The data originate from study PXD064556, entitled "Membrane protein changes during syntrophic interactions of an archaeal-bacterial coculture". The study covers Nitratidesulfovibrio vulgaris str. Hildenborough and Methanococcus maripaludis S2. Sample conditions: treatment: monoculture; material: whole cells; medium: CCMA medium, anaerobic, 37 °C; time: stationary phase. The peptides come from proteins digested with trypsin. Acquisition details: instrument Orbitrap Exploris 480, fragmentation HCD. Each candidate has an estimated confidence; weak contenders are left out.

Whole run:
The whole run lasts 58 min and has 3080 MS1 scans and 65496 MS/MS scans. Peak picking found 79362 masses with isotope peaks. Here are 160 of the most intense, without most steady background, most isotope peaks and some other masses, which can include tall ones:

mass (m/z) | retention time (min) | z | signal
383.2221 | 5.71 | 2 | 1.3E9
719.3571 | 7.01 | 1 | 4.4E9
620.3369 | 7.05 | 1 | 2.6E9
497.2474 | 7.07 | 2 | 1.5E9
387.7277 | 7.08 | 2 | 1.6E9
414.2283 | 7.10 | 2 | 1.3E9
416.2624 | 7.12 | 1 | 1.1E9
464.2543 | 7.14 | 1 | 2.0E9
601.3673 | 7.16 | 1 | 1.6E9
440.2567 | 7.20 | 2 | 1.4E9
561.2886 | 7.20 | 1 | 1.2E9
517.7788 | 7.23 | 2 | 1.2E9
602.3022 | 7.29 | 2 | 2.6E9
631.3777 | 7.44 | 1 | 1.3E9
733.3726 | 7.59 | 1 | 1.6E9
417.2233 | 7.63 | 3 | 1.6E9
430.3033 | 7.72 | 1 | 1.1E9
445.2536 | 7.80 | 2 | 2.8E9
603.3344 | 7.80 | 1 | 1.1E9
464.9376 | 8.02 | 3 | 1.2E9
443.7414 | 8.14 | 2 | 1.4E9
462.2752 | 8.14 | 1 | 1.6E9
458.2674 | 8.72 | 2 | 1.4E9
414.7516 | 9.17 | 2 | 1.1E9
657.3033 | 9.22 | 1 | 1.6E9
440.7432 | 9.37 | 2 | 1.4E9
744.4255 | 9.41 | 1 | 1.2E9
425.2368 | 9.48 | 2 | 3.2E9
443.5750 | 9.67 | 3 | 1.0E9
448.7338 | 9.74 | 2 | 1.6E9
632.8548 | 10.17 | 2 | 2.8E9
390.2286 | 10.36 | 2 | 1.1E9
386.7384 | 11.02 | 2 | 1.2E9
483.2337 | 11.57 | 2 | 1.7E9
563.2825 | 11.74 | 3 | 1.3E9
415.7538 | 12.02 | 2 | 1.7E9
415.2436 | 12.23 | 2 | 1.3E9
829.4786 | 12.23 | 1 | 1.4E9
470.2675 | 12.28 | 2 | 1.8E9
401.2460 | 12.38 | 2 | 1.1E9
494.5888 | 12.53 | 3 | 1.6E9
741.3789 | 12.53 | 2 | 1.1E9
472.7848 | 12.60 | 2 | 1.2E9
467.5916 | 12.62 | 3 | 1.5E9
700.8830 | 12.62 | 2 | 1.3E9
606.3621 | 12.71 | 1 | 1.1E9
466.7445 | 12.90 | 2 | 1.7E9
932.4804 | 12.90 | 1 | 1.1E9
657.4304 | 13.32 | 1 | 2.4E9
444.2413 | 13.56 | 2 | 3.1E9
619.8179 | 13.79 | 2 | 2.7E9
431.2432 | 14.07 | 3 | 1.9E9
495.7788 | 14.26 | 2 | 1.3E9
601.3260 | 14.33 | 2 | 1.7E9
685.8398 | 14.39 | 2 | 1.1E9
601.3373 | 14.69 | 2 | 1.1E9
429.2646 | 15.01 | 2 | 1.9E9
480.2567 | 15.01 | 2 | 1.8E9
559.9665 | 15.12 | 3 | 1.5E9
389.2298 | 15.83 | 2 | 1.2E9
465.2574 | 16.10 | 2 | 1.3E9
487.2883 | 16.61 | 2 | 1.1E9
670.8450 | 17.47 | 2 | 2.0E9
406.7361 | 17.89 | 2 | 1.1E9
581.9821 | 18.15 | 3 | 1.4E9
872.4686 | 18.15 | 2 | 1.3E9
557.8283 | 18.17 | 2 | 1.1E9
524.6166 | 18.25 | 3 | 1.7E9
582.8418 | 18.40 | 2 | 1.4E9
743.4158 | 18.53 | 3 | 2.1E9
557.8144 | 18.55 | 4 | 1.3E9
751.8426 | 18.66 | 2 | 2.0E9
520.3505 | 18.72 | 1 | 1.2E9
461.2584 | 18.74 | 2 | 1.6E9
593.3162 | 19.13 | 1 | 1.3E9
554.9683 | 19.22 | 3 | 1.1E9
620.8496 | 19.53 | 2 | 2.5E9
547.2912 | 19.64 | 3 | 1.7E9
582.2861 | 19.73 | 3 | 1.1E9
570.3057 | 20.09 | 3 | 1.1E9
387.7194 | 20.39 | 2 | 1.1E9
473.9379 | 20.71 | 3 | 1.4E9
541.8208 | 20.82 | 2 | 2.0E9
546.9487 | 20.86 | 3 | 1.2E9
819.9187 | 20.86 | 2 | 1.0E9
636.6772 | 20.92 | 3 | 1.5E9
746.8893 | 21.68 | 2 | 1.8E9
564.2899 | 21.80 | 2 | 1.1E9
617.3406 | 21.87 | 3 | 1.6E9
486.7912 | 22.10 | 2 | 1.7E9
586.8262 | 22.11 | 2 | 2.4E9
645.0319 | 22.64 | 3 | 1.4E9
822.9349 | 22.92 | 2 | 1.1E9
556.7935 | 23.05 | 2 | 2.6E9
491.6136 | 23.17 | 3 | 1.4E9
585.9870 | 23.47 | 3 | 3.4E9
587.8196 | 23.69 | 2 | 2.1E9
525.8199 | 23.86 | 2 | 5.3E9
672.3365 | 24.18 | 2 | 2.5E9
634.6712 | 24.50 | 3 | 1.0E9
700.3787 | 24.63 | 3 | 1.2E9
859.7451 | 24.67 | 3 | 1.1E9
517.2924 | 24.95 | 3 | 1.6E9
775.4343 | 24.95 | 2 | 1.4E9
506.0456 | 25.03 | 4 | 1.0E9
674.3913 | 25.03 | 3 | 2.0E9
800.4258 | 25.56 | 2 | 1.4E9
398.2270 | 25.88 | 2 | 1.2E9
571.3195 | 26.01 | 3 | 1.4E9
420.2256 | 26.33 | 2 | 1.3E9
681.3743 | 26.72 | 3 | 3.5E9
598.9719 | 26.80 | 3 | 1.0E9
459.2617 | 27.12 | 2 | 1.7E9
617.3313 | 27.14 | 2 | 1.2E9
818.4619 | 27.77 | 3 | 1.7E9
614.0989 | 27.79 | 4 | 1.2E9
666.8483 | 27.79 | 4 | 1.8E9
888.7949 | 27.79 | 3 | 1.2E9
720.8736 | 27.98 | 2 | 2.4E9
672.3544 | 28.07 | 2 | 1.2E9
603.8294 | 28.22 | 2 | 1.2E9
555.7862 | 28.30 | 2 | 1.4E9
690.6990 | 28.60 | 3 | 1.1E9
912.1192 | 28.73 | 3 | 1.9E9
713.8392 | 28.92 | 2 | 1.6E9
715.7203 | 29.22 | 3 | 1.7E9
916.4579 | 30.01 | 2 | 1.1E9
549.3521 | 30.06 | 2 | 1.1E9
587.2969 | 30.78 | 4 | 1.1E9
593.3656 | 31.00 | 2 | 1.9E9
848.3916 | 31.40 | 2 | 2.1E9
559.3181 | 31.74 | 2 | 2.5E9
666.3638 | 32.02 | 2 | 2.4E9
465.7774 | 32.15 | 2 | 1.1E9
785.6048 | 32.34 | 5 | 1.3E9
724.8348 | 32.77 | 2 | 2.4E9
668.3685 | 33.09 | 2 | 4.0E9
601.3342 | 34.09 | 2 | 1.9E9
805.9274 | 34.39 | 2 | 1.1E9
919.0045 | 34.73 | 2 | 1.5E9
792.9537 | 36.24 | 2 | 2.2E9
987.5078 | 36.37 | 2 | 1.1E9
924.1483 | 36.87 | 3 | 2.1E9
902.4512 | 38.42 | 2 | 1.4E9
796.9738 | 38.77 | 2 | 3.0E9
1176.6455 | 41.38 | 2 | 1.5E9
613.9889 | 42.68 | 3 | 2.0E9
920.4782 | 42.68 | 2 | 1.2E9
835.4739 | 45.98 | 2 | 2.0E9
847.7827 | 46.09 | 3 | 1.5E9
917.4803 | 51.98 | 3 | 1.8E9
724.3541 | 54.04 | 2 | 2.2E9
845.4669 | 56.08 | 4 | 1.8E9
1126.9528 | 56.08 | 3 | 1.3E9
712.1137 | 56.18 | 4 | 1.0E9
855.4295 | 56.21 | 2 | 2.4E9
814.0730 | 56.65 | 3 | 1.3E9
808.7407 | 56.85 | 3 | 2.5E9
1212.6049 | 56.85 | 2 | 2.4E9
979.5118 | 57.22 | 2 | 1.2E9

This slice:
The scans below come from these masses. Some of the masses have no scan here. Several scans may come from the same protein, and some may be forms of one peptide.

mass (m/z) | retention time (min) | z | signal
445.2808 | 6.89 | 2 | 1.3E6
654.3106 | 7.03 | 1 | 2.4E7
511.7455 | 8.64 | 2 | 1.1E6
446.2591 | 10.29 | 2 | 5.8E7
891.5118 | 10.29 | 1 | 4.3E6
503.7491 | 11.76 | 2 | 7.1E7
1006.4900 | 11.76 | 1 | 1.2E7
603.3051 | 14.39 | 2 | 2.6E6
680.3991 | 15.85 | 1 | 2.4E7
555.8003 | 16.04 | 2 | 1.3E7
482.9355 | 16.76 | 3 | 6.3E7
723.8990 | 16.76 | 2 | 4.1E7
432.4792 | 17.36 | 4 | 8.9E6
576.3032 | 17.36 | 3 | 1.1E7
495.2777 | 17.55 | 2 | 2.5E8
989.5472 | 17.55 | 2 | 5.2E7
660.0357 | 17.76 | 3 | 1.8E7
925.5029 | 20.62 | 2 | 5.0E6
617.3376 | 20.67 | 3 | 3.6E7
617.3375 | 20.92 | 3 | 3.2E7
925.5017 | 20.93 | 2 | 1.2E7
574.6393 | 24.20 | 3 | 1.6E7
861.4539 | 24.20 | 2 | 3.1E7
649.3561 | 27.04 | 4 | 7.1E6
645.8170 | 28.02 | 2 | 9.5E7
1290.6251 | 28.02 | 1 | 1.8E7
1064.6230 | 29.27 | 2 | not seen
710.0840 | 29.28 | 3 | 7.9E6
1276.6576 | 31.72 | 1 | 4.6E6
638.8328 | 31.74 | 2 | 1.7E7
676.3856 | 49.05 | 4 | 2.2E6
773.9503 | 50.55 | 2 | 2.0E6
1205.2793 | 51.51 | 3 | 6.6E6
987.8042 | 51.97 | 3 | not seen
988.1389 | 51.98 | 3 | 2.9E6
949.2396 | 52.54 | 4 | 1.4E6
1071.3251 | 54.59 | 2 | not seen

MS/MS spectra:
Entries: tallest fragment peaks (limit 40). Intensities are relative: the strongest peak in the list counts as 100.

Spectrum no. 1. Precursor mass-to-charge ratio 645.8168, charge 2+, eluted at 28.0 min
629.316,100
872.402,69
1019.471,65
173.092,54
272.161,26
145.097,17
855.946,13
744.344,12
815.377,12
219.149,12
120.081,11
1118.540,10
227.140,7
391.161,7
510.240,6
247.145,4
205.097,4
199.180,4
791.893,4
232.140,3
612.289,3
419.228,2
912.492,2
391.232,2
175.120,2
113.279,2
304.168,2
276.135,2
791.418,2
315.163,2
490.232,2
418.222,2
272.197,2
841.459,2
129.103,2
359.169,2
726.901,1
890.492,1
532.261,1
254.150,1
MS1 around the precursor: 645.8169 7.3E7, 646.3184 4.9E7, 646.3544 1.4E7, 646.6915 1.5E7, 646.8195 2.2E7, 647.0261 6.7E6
Annotated peaks: y1 175.120, y2 232.140, y3 418.222, y4 532.261, y5 629.316, y6 744.344, y7 815.377, y8 872.402, y9 1019.471, y9++ 510.240, y10 1118.540, b2 173.092, b3 272.161, b4 419.228, y5-NH3 612.289, b3-H2O 254.150, a2 145.097, a4 391.232, internal FG 205.097, internal VF-CO 219.149, internal VF 247.145, internal FGA 276.135, internal VFG 304.168, internal FGAD 391.161, immonium F 120.081
Assignment: TAVFGADPNWGR (confident)
Protein: Glutamate N-acetyltransferase (argJ, P62065)

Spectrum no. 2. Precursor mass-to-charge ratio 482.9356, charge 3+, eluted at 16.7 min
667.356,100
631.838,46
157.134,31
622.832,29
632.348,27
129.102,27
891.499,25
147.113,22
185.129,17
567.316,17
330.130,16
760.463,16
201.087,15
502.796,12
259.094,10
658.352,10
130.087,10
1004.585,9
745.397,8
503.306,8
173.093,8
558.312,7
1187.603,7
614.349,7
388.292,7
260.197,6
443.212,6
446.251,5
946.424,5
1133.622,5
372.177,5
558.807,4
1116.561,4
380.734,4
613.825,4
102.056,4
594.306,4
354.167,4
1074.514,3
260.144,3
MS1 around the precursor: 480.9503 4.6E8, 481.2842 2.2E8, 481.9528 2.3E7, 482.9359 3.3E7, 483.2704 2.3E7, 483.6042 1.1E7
Annotated peaks: y1 147.113, y2 260.197, y3 388.292, y6 760.463, y6++ 380.734, y7 891.499, y7++ 446.251, y8 1004.585, y8++ 502.796, y9 1133.622, y9++ 567.316, y10++ 631.838, y11++ 667.356, b2 185.129, b4 443.212, b10 1187.603, b10++ 594.306, y1-H2O 129.102, y1-NH3 130.087, y5-H2O 614.349, y9-H2O++ 558.312, y9-NH3++ 558.807, y10-H2O++ 622.832, y11-H2O++ 658.352, a2 157.134, internal AE-CO 173.093, internal AE 201.087, internal EE 259.094, internal MK 260.144, internal AEE 330.130, internal EEI-H2O 354.167, internal EEI 372.177, immonium E 102.056
Assignment: LAEEIMKEDKIK (confident)
Protein: Glutamate N-acetyltransferase (argJ, P62065)

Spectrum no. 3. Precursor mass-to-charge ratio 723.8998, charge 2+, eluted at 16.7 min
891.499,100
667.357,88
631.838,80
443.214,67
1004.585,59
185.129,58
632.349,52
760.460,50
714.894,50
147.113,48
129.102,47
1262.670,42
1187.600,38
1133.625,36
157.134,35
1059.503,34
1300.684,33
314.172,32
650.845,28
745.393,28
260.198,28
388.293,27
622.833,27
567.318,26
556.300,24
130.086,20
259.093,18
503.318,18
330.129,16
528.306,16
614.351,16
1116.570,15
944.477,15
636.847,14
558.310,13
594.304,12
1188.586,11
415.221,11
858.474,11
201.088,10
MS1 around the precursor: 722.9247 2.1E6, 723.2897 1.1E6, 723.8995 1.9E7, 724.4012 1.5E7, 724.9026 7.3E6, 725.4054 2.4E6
The same neutral mass as scan 2, in a different charge state and at about the same time. The peaks in common include scan 2's y3, y6, y7, y8, y9, y9++, y10++ and y11++.
Annotated peaks: y1 147.113, y2 260.198, y3 388.293, y4 503.318, y6 760.460, y7 891.499, y8 1004.585, y9 1133.625, y9++ 567.318, y10 1262.670, y10++ 631.838, y11++ 667.357, b2 185.129, b3 314.172, b4 443.214, b5 556.300, b8 944.477, b9 1059.503, b10 1187.600, b10++ 594.304, b11 1300.684, b11++ 650.845, y1-H2O 129.102, y1-NH3 130.086, y5-H2O 614.351, y9-H2O++ 558.310, y10-H2O++ 622.833, a2 157.134, a4 415.221, a5 528.306, precursor-H2O++ 714.894, internal AE 201.088, internal EE 259.093, internal AEE 330.129
Assignment: LAEEIMKEDKIK (confident)
Protein: Glutamate N-acetyltransferase (argJ, P62065)

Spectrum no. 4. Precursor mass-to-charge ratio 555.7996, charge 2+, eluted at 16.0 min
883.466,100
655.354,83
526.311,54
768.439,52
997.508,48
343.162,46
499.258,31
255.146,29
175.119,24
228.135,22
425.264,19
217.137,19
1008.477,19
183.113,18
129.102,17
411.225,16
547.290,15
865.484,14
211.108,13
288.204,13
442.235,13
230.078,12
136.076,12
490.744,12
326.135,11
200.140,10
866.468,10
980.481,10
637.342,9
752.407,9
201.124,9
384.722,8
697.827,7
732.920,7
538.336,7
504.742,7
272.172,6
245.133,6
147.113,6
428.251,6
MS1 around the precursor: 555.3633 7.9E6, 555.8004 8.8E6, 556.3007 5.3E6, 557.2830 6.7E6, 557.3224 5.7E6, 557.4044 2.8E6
Annotated peaks: y1 175.119, y2 288.204, y3 425.264, y4 526.311, y5 655.354, y6 768.439, y6++ 384.722, y7 883.466, y7++ 442.235, y8 997.508, y8++ 499.258, b2 228.135, b3 343.162, y4-NH3++ 255.146, y5-H2O 637.342, y8-NH3 980.481, y8-NH3++ 490.744, b2-NH3 211.108, b3-NH3 326.135, a2 200.140, precursor-NH3++ 547.290, internal ND 230.078
Assignment: LNDLETHLR (confident)
Protein: Uncharacterized protein (MMP1594, Q6LWW0)

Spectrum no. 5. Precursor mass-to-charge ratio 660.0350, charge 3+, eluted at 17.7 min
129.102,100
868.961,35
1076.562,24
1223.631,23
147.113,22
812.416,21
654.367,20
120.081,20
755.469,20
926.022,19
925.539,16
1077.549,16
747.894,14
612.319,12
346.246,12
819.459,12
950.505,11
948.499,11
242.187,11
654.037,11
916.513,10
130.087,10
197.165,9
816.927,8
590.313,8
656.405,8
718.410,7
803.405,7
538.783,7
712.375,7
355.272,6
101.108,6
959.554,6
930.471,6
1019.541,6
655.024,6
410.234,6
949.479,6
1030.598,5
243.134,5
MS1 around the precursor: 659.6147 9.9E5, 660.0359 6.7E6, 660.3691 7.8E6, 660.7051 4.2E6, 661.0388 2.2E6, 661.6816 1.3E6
Annotated peaks: y1 147.113, y3 346.246, y5 590.313, y6 718.410, y7 819.459, y7++ 410.234, y8 948.499, y9 1019.541, y10 1076.562, y10++ 538.783, y11 1223.631, y11++ 612.319, y13++ 712.375, y14++ 747.894, y15++ 812.416, y16++ 868.961, b2 242.187, b3 355.272, b6 656.405, b7 755.469, b9 959.554, b10 1030.598, b15++ 816.927, y1-H2O 129.102, y1-NH3 130.087, y15-H2O++ 803.405, a1 101.108, precursor-H2O+++ 654.037, internal IE 243.134, immonium F 120.081, precursor-H2O+++ M+1 654.367
Assignment: KLIEATVFGAETKEDAKK (confident)
Protein: Glutamate N-acetyltransferase (argJ, P62065)

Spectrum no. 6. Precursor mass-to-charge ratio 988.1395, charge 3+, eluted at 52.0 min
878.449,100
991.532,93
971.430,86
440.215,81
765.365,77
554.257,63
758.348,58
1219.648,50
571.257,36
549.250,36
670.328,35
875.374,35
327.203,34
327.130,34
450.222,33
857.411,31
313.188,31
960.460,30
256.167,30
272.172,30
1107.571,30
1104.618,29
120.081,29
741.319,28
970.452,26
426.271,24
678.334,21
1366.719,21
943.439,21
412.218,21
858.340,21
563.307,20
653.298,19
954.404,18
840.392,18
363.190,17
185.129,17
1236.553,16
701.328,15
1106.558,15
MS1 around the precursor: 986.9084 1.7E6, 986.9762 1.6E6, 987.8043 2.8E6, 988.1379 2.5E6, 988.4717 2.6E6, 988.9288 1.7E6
Annotated peaks: y3 363.190, y4 450.222, y5 563.307, y6 678.334, y7 765.365, y8 878.449, y9 991.532, y10 1104.618, y11 1219.648, y12 1366.719, b2 185.129, b3 256.167, b4 327.203, b5 426.271, b13 1236.553, internal AAAV 313.188, immonium F 120.081
Assignment: IAAAVGYSGAEMDMNNFDIIISDISSEK with an M+1 precursor (fairly confident)
Protein: Glutamate N-acetyltransferase (argJ, P62065)

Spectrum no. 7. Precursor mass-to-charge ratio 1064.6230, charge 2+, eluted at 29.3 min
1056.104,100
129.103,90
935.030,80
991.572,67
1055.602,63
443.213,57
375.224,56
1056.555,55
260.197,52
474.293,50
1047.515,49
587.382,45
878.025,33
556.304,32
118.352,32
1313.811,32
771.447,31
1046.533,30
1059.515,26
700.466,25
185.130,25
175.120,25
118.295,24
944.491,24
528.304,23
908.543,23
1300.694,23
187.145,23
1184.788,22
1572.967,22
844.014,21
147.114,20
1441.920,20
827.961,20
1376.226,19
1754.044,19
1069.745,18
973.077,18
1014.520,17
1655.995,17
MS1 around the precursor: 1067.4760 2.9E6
Against scan 3, the neutral mass is about 681.45 Da heavier. Recurring here: that scan's b2, b4, b5, b8, b9, b11, y1 and y2. Shifted by that mass, divided by the ion's charge: that scan's b10++ to 935.030 (b16++ here), b11++ to 991.572 (b17++ here), y3 to 1069.745 (y9 here), y4 to 1184.788 (y10 here), y6 to 1441.920 (y12 here).
Annotated peaks: y1 147.114, y2 260.197, y3 375.224, y4 474.293, y5 587.382, y6 700.466, y9 1069.745, y10 1184.788, y11 1313.811, y12 1441.920, y13 1572.967, b2 185.130, b4 443.213, b5 556.304, b8 944.491, b9 1059.515, b11 1300.694, b13++ 771.447, b15 1754.044, b16++ 935.030, b17++ 991.572, y1-H2O 129.103, a5 528.304, precursor-H2O++ 1055.602, precursor-NH3++ 1056.104
Assignment: LAEEIMKEDKIKIIVDLK (confident)
Protein: Glutamate N-acetyltransferase (argJ, P62065)

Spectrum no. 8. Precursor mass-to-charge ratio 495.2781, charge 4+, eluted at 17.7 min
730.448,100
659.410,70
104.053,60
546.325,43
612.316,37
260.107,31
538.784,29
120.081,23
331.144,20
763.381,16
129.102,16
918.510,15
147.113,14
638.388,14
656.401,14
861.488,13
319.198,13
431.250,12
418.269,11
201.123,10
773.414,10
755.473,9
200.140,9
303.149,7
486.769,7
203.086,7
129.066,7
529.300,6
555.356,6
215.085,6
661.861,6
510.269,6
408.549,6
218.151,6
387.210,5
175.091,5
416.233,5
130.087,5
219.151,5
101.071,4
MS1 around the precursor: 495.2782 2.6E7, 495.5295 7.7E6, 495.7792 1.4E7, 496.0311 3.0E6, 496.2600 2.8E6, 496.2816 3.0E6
Same neutral mass as scan 5, at another charge and at about the same time. Shared peaks include that scan's b6, b7, y1, y10++ and y11++.
Annotated peaks: y1 147.113, y9++ 510.269, y10++ 538.784, y11++ 612.316, y11+++ 408.549, y12++ 661.861, b5 555.356, b6 656.401, b7 755.473, y1-H2O 129.102, y1-NH3 130.087, b6-H2O 638.388, immonium F 120.081
Assignment: KLIEATVFGAETKEDAKK (fairly confident)
Protein: Glutamate N-acetyltransferase (argJ, P62065)

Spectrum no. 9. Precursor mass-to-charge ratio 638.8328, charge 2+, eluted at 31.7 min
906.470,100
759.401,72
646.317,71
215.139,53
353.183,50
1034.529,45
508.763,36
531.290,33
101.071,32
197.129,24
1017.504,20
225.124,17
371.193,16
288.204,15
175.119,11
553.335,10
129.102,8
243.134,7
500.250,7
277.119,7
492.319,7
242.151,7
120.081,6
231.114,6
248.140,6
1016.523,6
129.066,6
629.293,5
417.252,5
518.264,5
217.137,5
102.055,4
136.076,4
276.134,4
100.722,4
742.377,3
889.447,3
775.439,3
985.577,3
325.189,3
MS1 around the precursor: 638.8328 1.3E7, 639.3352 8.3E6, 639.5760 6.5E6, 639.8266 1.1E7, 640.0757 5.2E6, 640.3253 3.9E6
Annotated peaks: y1 175.119, y2 288.204, y4 531.290, y5 646.317, y6 759.401, y7 906.470, y8 1034.529, b2 243.134, b3 371.193, b4 518.264, y5-NH3 629.293, y6-NH3 742.377, y7-NH3 889.447, y8-H2O 1016.523, y8-NH3 1017.504, y8-H2O++ 508.763, b2-H2O 225.124, b3-H2O 353.183, b4-H2O 500.250, a1 102.055, a2 215.139, internal IQ 242.151, internal QF-CO 248.140, internal QF 276.134, immonium Q 101.071, immonium F 120.081
Assignment: EIQFLDNELR (confident)
Protein: Uncharacterized protein (MMP1594, Q6LWW0)

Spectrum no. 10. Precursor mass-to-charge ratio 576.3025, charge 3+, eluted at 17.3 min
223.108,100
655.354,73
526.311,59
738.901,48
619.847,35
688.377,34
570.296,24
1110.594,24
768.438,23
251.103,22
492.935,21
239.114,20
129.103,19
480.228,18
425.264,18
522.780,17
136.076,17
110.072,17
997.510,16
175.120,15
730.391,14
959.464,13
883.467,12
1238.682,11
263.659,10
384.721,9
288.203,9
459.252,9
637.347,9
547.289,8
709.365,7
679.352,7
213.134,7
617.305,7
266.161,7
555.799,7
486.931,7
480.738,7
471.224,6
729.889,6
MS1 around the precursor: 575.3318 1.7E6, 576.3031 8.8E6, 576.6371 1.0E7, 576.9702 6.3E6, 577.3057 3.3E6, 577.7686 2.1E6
Against scan 4, the neutral mass is about 616.30 Da heavier. The peaks in common include that scan's y2, y3, y4, y5, y6, y6++, y7 and y8. Moved by the same mass: scan 4's b3 to 959.464 (b8 here).
Annotated peaks: y1 175.120, y2 288.203, y3 425.264, y3++ 213.134, y4 526.311, y4++ 263.659, y5 655.354, y6 768.438, y6++ 384.721, y7 883.467, y8 997.510, y9 1110.594, y9++ 555.799, y10 1238.682, y10++ 619.847, y11++ 688.377, y11+++ 459.252, y12++ 738.901, y12+++ 492.935, b2 251.103, b5 617.305, b6 730.391, b8 959.464, y5-H2O 637.347, y9-NH3++ 547.289, y12-H2O++ 729.889, b8-H2O++ 471.224, a2 223.108, precursor-H2O+++ 570.296, internal TH 239.114, internal HK 266.161, immonium H 110.072, immonium Y 136.076
Assignment: SYTHKLNDLETHLR (confident)
Protein: Uncharacterized protein (MMP1594, Q6LWW0)

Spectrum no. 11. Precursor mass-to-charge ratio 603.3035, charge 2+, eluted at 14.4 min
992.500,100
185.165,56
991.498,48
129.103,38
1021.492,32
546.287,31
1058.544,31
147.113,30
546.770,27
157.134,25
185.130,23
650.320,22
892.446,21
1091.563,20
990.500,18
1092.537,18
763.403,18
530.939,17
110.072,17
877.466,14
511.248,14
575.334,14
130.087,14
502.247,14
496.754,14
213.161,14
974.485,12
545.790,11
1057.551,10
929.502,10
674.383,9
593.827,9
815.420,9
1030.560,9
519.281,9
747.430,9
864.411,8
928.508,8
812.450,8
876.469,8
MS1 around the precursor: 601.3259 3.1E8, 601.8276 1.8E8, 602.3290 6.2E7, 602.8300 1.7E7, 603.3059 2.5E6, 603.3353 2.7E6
Relative to scan 2, this peptide measures about 241.19 Da lighter. Shared peaks include scan 2's b2 and y1. Shifted by that mass, divided by the ion's charge: scan 2's y6 to 519.281 (y4 here), y7 to 650.320 (y5 here), y8 to 763.403 (y6 here), y9 to 892.446 (y7 here), y10++ to 511.248 (y8++ here).
Annotated peaks: y1 147.113, y4 519.281, y5 650.320, y6 763.403, y7 892.446, y8 1021.492, y8++ 511.248, y9 1092.537, y9++ 546.770, b2 185.130, y1-H2O 129.103, y1-NH3 130.087, y4-NH3 502.247, a2 157.134
Assignment: LAEEIMKEDK (fairly confident)
Protein: Glutamate N-acetyltransferase (argJ, P62065)

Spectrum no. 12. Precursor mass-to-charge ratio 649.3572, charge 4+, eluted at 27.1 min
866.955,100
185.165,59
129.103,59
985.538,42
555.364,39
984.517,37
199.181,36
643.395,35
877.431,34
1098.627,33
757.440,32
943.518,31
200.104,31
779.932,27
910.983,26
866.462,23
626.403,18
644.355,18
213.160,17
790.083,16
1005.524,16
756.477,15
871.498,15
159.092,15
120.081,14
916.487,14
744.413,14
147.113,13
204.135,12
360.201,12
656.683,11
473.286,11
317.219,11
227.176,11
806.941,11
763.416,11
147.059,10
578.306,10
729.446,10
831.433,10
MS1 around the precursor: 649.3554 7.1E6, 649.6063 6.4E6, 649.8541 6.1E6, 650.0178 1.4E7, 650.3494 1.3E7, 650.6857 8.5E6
Annotated peaks: y7 763.416, y17++ 910.983, y18++ 984.517, y18+++ 656.683, y22+++ 790.083, b2 227.176, a2 199.181, immonium F 120.081
Assignment: LIEATVFGAETKEDAKKASMSIVR (tentative)
Protein: Glutamate N-acetyltransferase (argJ, P62065), if the peptide is right
Probable co-eluting peptide: YRIPNIWKGDAESTIGK, 3+, precursor 650.02. Ions: y1 147.113, y2 204.135, y3 317.219, b5 644.355, b6 757.440, y9 877.431, b7 943.518, y10 1005.524

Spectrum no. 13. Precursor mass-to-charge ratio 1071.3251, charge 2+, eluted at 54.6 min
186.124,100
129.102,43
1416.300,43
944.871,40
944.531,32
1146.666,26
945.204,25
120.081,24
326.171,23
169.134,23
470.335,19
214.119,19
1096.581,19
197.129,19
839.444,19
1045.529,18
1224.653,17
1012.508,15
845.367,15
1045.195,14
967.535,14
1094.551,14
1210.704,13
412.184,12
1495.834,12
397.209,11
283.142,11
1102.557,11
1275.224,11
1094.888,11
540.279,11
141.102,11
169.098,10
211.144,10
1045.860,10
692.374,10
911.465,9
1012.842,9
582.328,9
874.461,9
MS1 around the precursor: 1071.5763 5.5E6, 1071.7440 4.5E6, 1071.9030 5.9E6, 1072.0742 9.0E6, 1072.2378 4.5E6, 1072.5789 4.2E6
Annotated peaks: no ion series assigned
Assignment: no reliable match

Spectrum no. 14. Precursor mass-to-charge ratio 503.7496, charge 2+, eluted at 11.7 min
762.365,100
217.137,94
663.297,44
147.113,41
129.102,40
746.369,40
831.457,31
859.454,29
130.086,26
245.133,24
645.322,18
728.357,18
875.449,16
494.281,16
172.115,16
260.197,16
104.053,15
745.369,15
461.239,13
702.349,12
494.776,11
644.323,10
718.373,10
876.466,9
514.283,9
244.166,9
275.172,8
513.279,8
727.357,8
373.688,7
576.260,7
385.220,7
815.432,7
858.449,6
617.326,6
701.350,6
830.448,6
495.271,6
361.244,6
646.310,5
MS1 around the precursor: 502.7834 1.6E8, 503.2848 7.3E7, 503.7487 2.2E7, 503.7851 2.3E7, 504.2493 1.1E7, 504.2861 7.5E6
Annotated peaks: y1 147.113, y3 275.172, y5 461.239, y6 576.260, y7 663.297, y8 762.365, y9 875.449, b2 245.133, y1-H2O 129.102, y1-NH3 130.086, a2 217.137, immonium M 104.053
Assignment: MIVSDGEGAK (confident)
Protein: Glutamate N-acetyltransferase (argJ, P62065)
Probable co-eluting peptide: IRDQMTLK, 2+, precursor 502.78. Ions: y2 260.197, y3 361.244, b3 385.220, b4 513.279, b5 644.323, b6 745.369, b7 858.449

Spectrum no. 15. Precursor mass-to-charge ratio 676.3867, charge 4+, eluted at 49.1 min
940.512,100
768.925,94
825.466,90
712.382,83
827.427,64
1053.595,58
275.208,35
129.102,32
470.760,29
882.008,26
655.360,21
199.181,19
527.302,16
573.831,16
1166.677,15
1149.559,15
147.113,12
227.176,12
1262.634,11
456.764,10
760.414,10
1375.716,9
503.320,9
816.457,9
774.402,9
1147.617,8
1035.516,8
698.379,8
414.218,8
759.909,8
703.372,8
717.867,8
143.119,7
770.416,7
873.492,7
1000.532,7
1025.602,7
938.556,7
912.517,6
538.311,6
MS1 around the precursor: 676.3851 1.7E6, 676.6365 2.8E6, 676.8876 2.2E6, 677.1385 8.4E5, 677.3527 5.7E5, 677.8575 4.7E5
Annotated peaks: y1 147.113, y2 275.208, y4 503.320, y9++ 538.311, y10++ 573.831, y11++ 655.360, y12++ 712.382, y13++ 768.925, y14++ 825.466, y15++ 882.008, y16++ 938.556, b6 698.379, b7 827.427, b7++ 414.218, b8 940.512, b8++ 470.760, b9 1053.595, b9++ 527.302, b10 1166.677, y1-H2O 129.102, y12-H2O++ 703.372, y13-NH3++ 760.414, y14-H2O++ 816.457, y15-NH3++ 873.492, a2 143.119, a8 912.517, a9 1025.602, internal LI-CO 199.181, internal LI 227.176
Assignment: GIERELELIILNYALSRTDIDKK (confident)
Protein: Uncharacterized protein (MMP1594, Q6LWW0)

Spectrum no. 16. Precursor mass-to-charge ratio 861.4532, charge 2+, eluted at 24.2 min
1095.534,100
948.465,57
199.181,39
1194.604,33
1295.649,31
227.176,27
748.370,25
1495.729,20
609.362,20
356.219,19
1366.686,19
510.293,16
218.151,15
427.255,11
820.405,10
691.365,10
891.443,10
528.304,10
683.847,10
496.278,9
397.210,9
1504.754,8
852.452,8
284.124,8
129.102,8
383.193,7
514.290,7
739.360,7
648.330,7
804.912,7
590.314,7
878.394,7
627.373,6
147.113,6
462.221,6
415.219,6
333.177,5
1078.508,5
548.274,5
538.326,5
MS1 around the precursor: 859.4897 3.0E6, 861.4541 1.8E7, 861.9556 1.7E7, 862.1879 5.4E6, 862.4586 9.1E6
Annotated peaks: y1 147.113, y2 218.151, y3 333.177, y4 462.221, y5 590.314, y6 691.365, y7 820.405, y8 891.443, y9 948.465, y10 1095.534, y10++ 548.274, y11 1194.604, y12 1295.649, y12++ 648.330, y13 1366.686, y13++ 683.847, y14 1495.729, y14++ 748.370, y15++ 804.912, b2 227.176, b3 356.219, b4 427.255, b5 528.304, b6 627.373, b14 1504.754, y1-H2O 129.102, y10-NH3 1078.508, y14-H2O++ 739.360, b5-H2O 510.293, b6-H2O 609.362, a2 199.181, precursor-H2O++ 852.452, internal IEAT 415.219
Assignment: LIEATVFGAETKEDAK (confident)
Protein: Glutamate N-acetyltransferase (argJ, P62065)

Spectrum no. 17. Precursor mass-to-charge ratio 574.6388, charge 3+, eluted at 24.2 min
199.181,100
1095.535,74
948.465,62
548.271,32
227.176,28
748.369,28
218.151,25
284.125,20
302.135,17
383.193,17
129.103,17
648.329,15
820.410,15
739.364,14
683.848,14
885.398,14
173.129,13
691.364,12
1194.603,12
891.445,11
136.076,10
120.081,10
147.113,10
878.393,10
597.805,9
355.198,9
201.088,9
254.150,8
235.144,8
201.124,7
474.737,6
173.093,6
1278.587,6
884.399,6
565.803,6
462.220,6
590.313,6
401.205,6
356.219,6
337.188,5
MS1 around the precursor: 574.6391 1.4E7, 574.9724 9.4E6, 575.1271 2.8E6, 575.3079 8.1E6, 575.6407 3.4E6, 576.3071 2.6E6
Same neutral mass as scan 16, in a different charge state and at about the same time. Recurring here: scan 16's y8, y9, y10, y10++, y11, y12++, y13++ and y14++.
Annotated peaks: y1 147.113, y2 218.151, y4 462.220, y5 590.313, y6 691.364, y7 820.410, y8 891.445, y9 948.465, y9++ 474.737, y10 1095.535, y10++ 548.271, y11 1194.603, y11++ 597.805, y12++ 648.329, y13++ 683.848, y14++ 748.369, b2 227.176, b3 356.219, y1-H2O 129.103, y2-NH3 201.124, y14-H2O++ 739.364, a2 199.181, internal AT 173.093, internal EA 201.088, internal EAT-H2O 284.125, internal EAT 302.135, internal EATV 401.205, immonium F 120.081
Assignment: LIEATVFGAETKEDAK (confident)
Protein: Glutamate N-acetyltransferase (argJ, P62065)

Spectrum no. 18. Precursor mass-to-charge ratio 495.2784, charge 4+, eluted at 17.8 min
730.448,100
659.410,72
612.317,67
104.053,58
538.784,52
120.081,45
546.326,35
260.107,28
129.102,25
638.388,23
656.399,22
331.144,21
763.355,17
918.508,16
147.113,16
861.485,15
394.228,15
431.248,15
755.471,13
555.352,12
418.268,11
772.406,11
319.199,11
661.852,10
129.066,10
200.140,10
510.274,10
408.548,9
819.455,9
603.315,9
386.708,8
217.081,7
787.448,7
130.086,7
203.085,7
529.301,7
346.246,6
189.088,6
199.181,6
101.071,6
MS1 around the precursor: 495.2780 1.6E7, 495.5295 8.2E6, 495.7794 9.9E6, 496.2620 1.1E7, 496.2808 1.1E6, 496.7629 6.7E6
The same precursor as scan 8 and at about the same time. Recurring here: that scan's b6, b7, y1, y9++, y10++, y11++, y11+++ and y12++.
Annotated peaks: y1 147.113, y3 346.246, y7 819.455, y9++ 510.274, y10++ 538.784, y11++ 612.317, y11+++ 408.548, y12++ 661.852, b5 555.352, b6 656.399, b7 755.471, y1-H2O 129.102, y1-NH3 130.086, y11-H2O++ 603.315, b6-H2O 638.388, immonium F 120.081
Assignment: KLIEATVFGAETKEDAKK (fairly confident)
Protein: Glutamate N-acetyltransferase (argJ, P62065)

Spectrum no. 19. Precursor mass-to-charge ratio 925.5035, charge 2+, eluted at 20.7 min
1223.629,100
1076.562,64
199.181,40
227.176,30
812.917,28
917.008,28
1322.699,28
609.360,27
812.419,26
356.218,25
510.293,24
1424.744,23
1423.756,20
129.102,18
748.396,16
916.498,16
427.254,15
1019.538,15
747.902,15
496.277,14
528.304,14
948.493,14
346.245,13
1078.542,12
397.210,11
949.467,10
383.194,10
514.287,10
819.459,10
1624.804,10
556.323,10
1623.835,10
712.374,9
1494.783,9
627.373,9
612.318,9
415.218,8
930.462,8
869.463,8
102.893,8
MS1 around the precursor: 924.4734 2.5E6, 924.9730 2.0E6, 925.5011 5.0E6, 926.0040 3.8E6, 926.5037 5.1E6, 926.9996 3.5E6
Compared with scan 5, this peptide measures about 128.09 Da lighter. Shared peaks include that scan's y8, y9, y10, y11, y11++, y13++, y14++ and y15++. Shifted by that mass: scan 5's b3 to 227.176 (b2 here), b6 to 528.304 (b5 here), b7 to 627.373 (b6 here).
Annotated peaks: y3 346.245, y7 819.459, y8 948.493, y9 1019.538, y10 1076.562, y11 1223.629, y11++ 612.318, y12 1322.699, y13 1423.756, y13++ 712.374, y14 1494.783, y14++ 747.902, y15 1623.835, y15++ 812.419, b2 227.176, b3 356.218, b4 427.254, b5 528.304, b6 627.373, y1-H2O 129.102, b5-H2O 510.293, b6-H2O 609.360, a2 199.181, precursor-H2O++ 916.498, internal IEAT 415.218, y15++ M+1 812.917
Assignment: LIEATVFGAETKEDAKK (confident)
Protein: Glutamate N-acetyltransferase (argJ, P62065)

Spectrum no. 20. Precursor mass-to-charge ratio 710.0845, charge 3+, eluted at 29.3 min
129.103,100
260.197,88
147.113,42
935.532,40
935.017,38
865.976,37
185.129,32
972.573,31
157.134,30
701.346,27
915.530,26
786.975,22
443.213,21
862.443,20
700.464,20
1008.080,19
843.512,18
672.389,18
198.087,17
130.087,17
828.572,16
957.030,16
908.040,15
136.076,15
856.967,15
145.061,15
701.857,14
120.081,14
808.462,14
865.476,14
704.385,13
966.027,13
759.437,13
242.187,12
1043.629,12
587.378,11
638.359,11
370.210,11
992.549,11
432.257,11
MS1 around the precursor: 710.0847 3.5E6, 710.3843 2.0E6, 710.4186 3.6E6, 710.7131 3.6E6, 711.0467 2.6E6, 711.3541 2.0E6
The same neutral mass as scan 7, in a different charge state and at about the same time. Shared peaks include that scan's b2, b4, b16++, y1, y2, y5 and y6.
Annotated peaks: y1 147.113, y2 260.197, y5 587.378, y6 700.464, y13++ 786.975, y14++ 843.512, y15++ 908.040, y17++ 1008.080, y17+++ 672.389, b2 185.129, b4 443.213, b16++ 935.017, y1-H2O 129.103, y1-NH3 130.087, y2-H2O 242.187, a2 157.134
Assignment: LAEEIMKEDKIKIIVDLK (confident)
Protein: Glutamate N-acetyltransferase (argJ, P62065)

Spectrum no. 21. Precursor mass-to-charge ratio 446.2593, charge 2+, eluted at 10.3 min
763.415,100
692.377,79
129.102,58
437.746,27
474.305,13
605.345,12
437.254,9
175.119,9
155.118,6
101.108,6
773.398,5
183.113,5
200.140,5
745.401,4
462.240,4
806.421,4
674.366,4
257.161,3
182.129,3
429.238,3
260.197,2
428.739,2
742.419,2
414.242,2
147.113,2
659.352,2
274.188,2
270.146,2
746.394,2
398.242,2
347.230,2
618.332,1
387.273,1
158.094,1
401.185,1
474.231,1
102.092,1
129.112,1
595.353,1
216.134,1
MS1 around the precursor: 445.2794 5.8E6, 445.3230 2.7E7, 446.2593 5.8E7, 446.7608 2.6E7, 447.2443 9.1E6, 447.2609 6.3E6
Annotated peaks: y1 175.119, y2 274.188, y3 387.273, y4 474.305, y5 605.345, y6 692.377, y7 763.415, b2 200.140, b6 618.332, y1-NH3 158.094, y2-NH3 257.161, y6-H2O 674.366, y7-H2O 745.401, y7-NH3 746.394, b2-H2O 182.129, b2-NH3 183.113, b3-NH3 270.146, b4-NH3 401.185, a1 101.108, precursor-H2O++ 437.254, precursor-NH3++ 437.746
Assignment: KASMSIVR (confident)
Protein: Glutamate N-acetyltransferase (argJ, P62065)

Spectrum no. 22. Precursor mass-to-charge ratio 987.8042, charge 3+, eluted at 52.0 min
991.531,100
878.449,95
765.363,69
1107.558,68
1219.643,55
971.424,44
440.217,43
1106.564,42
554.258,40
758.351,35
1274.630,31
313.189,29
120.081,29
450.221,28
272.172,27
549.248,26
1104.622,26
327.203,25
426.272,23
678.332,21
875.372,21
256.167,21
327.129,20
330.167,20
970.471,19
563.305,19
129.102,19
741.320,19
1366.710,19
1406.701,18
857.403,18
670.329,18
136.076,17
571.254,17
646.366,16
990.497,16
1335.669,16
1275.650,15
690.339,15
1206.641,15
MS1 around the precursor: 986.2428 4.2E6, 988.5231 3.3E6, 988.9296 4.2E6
Annotated peaks: y4 450.221, y5 563.305, y6 678.332, y7 765.363, y8 878.449, y9 991.531, y10 1104.622, y11 1219.643, y12 1366.710, b3 256.167, b4 327.203, b5 426.272, b11 990.497, y1-H2O 129.102, internal AAAV 313.189, immonium F 120.081, immonium Y 136.076
Assignment: IAAAVGYSGAEMDMNNFDIIISDISSEK (confident)
Protein: Glutamate N-acetyltransferase (argJ, P62065)

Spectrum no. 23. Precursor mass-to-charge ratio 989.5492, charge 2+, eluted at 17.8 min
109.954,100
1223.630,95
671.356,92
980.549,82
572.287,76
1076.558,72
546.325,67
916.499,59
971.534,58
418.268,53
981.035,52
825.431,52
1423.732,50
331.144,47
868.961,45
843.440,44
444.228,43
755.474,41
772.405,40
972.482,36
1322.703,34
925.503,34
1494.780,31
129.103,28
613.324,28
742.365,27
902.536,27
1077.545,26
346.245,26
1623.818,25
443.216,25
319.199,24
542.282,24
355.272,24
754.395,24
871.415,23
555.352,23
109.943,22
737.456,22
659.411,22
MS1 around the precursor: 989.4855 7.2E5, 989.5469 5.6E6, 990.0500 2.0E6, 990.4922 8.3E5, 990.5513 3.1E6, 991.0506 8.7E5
Same neutral mass as scan 18, in a different charge state and at about the same time. Recurring here: that scan's b5, b7 and y3.
Annotated peaks: y3 346.245, y10 1076.558, y11 1223.630, y12 1322.703, y13 1423.732, y14 1494.780, y15 1623.818, y16++ 868.961, y17++ 925.503, b3 355.272, b5 555.352, b7 755.474, b8 902.536, b17++ 916.499, y1-H2O 129.103, b7-H2O 737.456, b16-H2O++ 843.440, precursor-H2O++ 980.549, precursor-NH3++ 981.035
Assignment: KLIEATVFGAETKEDAKK (confident)
Protein: Glutamate N-acetyltransferase (argJ, P62065)

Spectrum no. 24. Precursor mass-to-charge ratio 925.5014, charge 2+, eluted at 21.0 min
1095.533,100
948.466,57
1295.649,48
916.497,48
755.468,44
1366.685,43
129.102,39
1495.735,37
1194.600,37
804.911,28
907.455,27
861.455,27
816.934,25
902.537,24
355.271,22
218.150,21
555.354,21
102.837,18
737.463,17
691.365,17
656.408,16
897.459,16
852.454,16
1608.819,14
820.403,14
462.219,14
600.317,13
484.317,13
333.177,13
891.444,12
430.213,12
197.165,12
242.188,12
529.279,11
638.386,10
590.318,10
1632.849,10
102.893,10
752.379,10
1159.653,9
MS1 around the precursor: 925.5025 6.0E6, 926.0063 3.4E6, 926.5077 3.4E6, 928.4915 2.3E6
Against scan 17, the neutral mass is about 128.09 Da heavier. Shared peaks include scan 17's y4, y5, y6, y7, y8, y9, y10 and y11. Shifted by that mass: that scan's b2 to 355.271 (b3 here), b3 to 484.317 (b4 here).
Annotated peaks: y2 218.150, y3 333.177, y4 462.219, y5 590.318, y6 691.365, y7 820.403, y8 891.444, y9 948.466, y10 1095.533, y11 1194.600, y12 1295.649, y13 1366.685, y14 1495.735, y15 1608.819, y15++ 804.911, y16++ 861.455, b2 242.188, b3 355.271, b4 484.317, b5 555.354, b6 656.408, b7 755.468, b8 902.537, b11 1159.653, b15 1632.849, b15++ 816.934, b16++ 852.454, y1-H2O 129.102, b6-H2O 638.386, b7-H2O 737.463, precursor-H2O++ 916.497
Assignment: KLIEATVFGAETKEDAK (confident)
Protein: Glutamate N-acetyltransferase (argJ, P62065)

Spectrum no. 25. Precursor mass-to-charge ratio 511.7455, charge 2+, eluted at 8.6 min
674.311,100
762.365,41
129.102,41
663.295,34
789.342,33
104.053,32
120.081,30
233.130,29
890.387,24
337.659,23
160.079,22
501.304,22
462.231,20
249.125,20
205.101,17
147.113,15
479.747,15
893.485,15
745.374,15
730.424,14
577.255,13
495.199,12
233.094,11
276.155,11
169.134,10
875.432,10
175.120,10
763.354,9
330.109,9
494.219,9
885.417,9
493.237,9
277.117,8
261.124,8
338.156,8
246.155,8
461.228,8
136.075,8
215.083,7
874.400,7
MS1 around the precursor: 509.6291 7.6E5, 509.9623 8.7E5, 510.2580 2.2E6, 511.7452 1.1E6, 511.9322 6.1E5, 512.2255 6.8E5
Relative to scan 14, this peptide measures about 15.99 Da heavier. Shared peaks include that scan's y1, y5, y7, y8 and y9. Moved by the same mass: that scan's b2 to 261.124.
Annotated peaks: y1 147.113, y5 461.228, y7 663.295, y8 762.365, y9 875.432, b2 261.124, y1-H2O 129.102, a2 233.130, precursor-CH4SO++ 479.747, immonium M 104.053
Assignment: M(+15.99)IVSDGEGAK (confident)
Protein: Glutamate N-acetyltransferase (argJ, P62065)
Probable co-eluting peptide: MTDPDSEAR, 2+, precursor 511.22. Ions: y1 175.120, b2 233.094, y2 246.155, y4 462.231, y5 577.255, y6 674.311, y8 890.387

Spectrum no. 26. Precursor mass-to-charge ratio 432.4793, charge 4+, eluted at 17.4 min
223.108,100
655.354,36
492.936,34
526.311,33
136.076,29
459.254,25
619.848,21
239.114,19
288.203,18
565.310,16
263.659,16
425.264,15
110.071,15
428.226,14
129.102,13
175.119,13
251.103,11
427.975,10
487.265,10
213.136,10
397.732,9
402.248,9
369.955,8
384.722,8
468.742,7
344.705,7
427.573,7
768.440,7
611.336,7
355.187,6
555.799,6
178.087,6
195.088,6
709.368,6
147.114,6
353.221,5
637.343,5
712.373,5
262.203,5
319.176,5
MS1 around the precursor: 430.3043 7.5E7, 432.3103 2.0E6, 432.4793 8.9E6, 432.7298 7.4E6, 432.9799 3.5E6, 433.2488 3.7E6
Same neutral mass as scan 10, in a different charge state and at about the same time. Recurring here: scan 10's y4++, y5, y6, y6++, y9++, y10++, y11+++ and y12+++.
Annotated peaks: y1 175.119, y2 288.203, y3 425.264, y3++ 213.136, y4 526.311, y4++ 263.659, y5 655.354, y6 768.440, y6++ 384.722, y9++ 555.799, y10++ 619.848, y11+++ 459.254, y12+++ 492.936, y12++++ 369.955, b2 251.103, y5-H2O 637.343, y5-H2O++ 319.176, y10-NH3++ 611.336, b6-H2O 712.373, a2 223.108, precursor-H2O++++ 427.975, precursor-NH3++++ 428.226, internal TH 239.114, immonium H 110.071, immonium Y 136.076
Assignment: SYTHKLNDLETHLR (confident)
Protein: Uncharacterized protein (MMP1594, Q6LWW0)

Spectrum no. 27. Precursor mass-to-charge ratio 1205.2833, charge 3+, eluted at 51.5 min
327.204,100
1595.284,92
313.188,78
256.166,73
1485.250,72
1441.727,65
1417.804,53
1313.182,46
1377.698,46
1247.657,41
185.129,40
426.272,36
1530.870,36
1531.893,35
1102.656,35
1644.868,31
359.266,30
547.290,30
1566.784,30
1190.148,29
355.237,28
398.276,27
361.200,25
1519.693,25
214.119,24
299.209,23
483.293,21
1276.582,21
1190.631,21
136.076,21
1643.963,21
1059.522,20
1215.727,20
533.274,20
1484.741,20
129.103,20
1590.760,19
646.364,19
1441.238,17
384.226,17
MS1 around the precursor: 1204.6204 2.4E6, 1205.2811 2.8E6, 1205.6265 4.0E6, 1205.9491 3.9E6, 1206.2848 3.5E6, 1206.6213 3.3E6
Against scan 22, the neutral mass is about 652.44 Da heavier. Shared peaks include that scan's b3, b4 and b5. Moved by the same mass: scan 22's y4 to 1102.656 (y10 here), y5 to 1215.727 (y11 here), y7 to 1417.804 (y13 here), y8 to 1530.870 (y14 here), y9 to 1643.963 (y15 here).
Annotated peaks: y3 359.266, y10 1102.656, y11 1215.727, y13 1417.804, y14 1530.870, y15 1643.963, y26++ 1441.238, y27++ 1484.741, b2 185.129, b3 256.166, b4 327.204, b5 426.272, b6 483.293, b7 646.364, y1-H2O 129.103, a4 299.209, a5 398.276, internal AAA 214.119, internal QAI 313.188, immonium Y 136.076
Assignment: IAAAVGYSGAEMDMNNFDIIISDISSEKQAILVK (fairly confident)
Protein: Glutamate N-acetyltransferase (argJ, P62065)

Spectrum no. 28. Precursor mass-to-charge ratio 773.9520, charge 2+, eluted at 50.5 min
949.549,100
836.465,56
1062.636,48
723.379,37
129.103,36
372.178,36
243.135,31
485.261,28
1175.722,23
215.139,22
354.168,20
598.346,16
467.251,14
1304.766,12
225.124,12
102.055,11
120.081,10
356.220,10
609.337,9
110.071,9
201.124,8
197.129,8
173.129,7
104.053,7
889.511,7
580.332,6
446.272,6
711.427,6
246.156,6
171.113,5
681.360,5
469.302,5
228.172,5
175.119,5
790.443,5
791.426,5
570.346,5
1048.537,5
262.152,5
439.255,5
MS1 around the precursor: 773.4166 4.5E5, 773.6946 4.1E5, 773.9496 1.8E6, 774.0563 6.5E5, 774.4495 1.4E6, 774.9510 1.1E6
Annotated peaks: y1 175.119, y2 262.152, y4 446.272, y5 609.337, y6 723.379, y7 836.465, y8 949.549, y9 1062.636, y10 1175.722, y11 1304.766, b2 243.135, b3 372.178, b4 485.261, b5 598.346, b6 711.427, b2-H2O 225.124, b3-H2O 354.168, b4-H2O 467.251, b5-H2O 580.332, a1 102.055, a2 215.139, internal LS-CO 173.129, internal LS 201.124, internal LEL 356.220, internal LELI 469.302
Assignment: ELELIILNYALSR (confident)
Protein: Uncharacterized protein (MMP1594, Q6LWW0)

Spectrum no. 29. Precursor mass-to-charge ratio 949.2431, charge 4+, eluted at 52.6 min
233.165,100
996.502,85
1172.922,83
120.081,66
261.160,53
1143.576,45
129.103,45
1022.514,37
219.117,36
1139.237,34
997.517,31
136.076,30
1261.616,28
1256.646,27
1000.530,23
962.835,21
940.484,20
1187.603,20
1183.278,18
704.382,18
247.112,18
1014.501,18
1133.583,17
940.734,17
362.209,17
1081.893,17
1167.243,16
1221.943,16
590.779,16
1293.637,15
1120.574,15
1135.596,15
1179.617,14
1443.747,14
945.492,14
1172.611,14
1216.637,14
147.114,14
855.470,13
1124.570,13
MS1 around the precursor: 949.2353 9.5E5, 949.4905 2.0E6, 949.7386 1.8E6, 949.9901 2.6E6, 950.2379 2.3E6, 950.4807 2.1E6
Annotated peaks: no ion series assigned
Assignment: not identified

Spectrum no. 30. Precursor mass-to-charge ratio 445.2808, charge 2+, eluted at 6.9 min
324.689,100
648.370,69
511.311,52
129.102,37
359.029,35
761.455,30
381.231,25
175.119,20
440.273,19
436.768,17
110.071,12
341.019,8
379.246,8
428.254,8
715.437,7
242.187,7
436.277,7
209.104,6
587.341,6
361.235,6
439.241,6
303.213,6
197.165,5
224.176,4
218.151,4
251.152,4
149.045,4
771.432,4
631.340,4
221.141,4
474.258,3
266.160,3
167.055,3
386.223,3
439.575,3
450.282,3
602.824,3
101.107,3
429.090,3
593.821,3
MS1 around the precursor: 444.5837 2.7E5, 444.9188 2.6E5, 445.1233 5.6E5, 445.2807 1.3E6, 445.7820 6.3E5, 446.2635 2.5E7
Annotated peaks: y1 175.119, y2 303.213, y3 440.273, y4 511.311, y5 648.370, y5++ 324.689, y6 761.455, y6++ 381.231, b2 242.187, b3 379.246, b4 450.282, b5 587.341, b6 715.437, y5-NH3 631.340, b2-H2O 224.176, b3-H2O 361.235, a1 101.107, precursor-H2O++ 436.277, precursor-NH3++ 436.768, internal HA 209.104, internal LH 251.152, internal HK 266.160, internal HAHK 474.258, immonium H 110.071
Assignment: KLHAHKR (confident)
Protein: Uncharacterized protein (MMP1594, Q6LWW0)

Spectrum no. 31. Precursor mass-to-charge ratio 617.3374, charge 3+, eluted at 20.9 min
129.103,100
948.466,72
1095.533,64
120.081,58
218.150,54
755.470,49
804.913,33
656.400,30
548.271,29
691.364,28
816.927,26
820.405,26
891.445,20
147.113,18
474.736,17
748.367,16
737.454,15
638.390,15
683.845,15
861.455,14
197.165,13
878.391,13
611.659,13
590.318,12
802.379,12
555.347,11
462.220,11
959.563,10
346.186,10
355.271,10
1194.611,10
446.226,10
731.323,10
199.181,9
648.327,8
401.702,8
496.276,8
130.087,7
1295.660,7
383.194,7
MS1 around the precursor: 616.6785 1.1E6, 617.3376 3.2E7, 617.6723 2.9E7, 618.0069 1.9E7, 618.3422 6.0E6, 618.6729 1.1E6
The same neutral mass as scan 24, in a different charge state and at about the same time. Recurring here: that scan's y7, y8, y9, y10, y11, y12, y15++ and y16++.
Annotated peaks: y1 147.113, y2 218.150, y4 462.220, y5 590.318, y6 691.364, y6++ 346.186, y7 820.405, y8 891.445, y8++ 446.226, y9 948.466, y9++ 474.736, y10 1095.533, y10++ 548.271, y11 1194.611, y12 1295.660, y12++ 648.327, y13++ 683.845, y14++ 748.367, y15++ 804.913, y16++ 861.455, b3 355.271, b5 555.347, b6 656.400, b7 755.470, b9 959.563, b15++ 816.927, y1-H2O 129.103, y1-NH3 130.087, y7-H2O++ 401.702, b6-H2O 638.390, b7-H2O 737.454, precursor-NH3+++ 611.659, immonium F 120.081
Assignment: KLIEATVFGAETKEDAK (confident)
Protein: Glutamate N-acetyltransferase (argJ, P62065)

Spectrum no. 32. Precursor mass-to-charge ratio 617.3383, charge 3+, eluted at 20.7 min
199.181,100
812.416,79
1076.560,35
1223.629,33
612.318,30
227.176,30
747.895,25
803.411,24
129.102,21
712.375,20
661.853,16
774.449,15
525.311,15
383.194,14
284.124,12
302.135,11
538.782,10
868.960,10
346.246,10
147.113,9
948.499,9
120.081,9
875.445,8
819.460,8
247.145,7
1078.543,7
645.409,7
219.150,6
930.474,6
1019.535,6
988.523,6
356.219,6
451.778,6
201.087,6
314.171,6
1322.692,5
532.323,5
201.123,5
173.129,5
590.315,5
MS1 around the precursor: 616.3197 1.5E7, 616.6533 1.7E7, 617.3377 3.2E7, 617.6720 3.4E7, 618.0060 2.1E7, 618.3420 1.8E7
Same neutral mass as scan 19, in a different charge state and at about the same time. Shared peaks include scan 19's y9, y10, y11, y11++, y12, y13++, y14++ and y15++.
Annotated peaks: y1 147.113, y3 346.246, y5 590.315, y7 819.460, y8 948.499, y9 1019.535, y10 1076.560, y10++ 538.782, y11 1223.629, y11++ 612.318, y12 1322.692, y12++ 661.853, y13++ 712.375, y14++ 747.895, y15++ 812.416, y16++ 868.960, b2 227.176, b3 356.219, y1-H2O 129.102, y15-H2O++ 803.411, a2 199.181, internal TV-CO 173.129, internal EA 201.087, internal TV 201.123, internal VF-CO 219.150, internal VF 247.145, internal EAT-H2O 284.124, internal EAT 302.135, internal IEA 314.171, immonium F 120.081
Assignment: LIEATVFGAETKEDAKK (confident)
Protein: Glutamate N-acetyltransferase (argJ, P62065)

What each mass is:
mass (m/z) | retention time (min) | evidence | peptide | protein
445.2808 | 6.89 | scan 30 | KLHAHKR | Uncharacterized protein (Q6LWW0)
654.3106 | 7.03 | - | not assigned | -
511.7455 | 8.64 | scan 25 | M(+15.99)IVSDGEGAK | argJ
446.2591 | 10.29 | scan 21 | KASMSIVR | argJ
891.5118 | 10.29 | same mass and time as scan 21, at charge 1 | KASMSIVR | argJ
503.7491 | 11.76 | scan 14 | MIVSDGEGAK | argJ
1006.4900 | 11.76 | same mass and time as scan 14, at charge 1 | MIVSDGEGAK | argJ
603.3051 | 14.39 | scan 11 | LAEEIMKEDK | argJ
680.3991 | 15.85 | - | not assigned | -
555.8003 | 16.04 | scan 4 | LNDLETHLR | Uncharacterized protein (Q6LWW0)
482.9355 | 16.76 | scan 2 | LAEEIMKEDKIK | argJ
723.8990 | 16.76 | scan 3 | LAEEIMKEDKIK | argJ
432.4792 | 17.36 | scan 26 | SYTHKLNDLETHLR | Uncharacterized protein (Q6LWW0)
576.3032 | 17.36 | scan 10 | SYTHKLNDLETHLR | Uncharacterized protein (Q6LWW0)
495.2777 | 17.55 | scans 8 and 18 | KLIEATVFGAETKEDAKK | argJ
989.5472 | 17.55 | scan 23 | KLIEATVFGAETKEDAKK | argJ
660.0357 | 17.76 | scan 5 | KLIEATVFGAETKEDAKK | argJ
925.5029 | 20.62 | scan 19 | LIEATVFGAETKEDAKK | argJ
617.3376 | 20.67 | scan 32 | LIEATVFGAETKEDAKK | argJ
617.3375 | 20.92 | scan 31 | KLIEATVFGAETKEDAK | argJ
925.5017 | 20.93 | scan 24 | KLIEATVFGAETKEDAK | argJ
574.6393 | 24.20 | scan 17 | LIEATVFGAETKEDAK | argJ
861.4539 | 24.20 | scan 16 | LIEATVFGAETKEDAK | argJ
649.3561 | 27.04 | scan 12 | LIEATVFGAETKEDAKKASMSIVR (uncertain) | argJ, if the peptide is right
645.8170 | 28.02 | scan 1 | TAVFGADPNWGR | argJ
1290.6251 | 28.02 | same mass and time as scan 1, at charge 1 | TAVFGADPNWGR | argJ
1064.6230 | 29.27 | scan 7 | LAEEIMKEDKIKIIVDLK | argJ
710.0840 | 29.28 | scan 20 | LAEEIMKEDKIKIIVDLK | argJ
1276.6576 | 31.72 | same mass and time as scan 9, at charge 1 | EIQFLDNELR | Uncharacterized protein (Q6LWW0)
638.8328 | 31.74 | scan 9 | EIQFLDNELR | Uncharacterized protein (Q6LWW0)
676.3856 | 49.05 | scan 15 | GIERELELIILNYALSRTDIDKK | Uncharacterized protein (Q6LWW0)
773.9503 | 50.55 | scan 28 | ELELIILNYALSR | Uncharacterized protein (Q6LWW0)
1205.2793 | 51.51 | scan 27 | IAAAVGYSGAEMDMNNFDIIISDISSEKQAILVK | argJ
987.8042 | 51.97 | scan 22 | IAAAVGYSGAEMDMNNFDIIISDISSEK | argJ
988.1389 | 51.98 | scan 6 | IAAAVGYSGAEMDMNNFDIIISDISSEK with an M+1 precursor | argJ
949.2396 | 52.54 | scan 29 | not assigned | -
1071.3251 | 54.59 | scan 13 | not assigned | -

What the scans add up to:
- Scans 1, 2, 3, 5, 6, 7, 8, 11, 14, 16, 17, 18, 19, 20, 21, 22, 23, 24, 25, 27, 31 and 32: 12 peptides of Glutamate N-acetyltransferase (argJ, P62065). These scans cover residues 265-299, 305-350 and 365-382 of its 408 residues. Scan 12 may belong here too.
- Scans 4, 9, 10, 15, 26, 28 and 30: 6 peptides of Uncharacterized protein (MMP1594, Q6LWW0). These scans cover residues 61-91 and 133-155 of its 180 residues.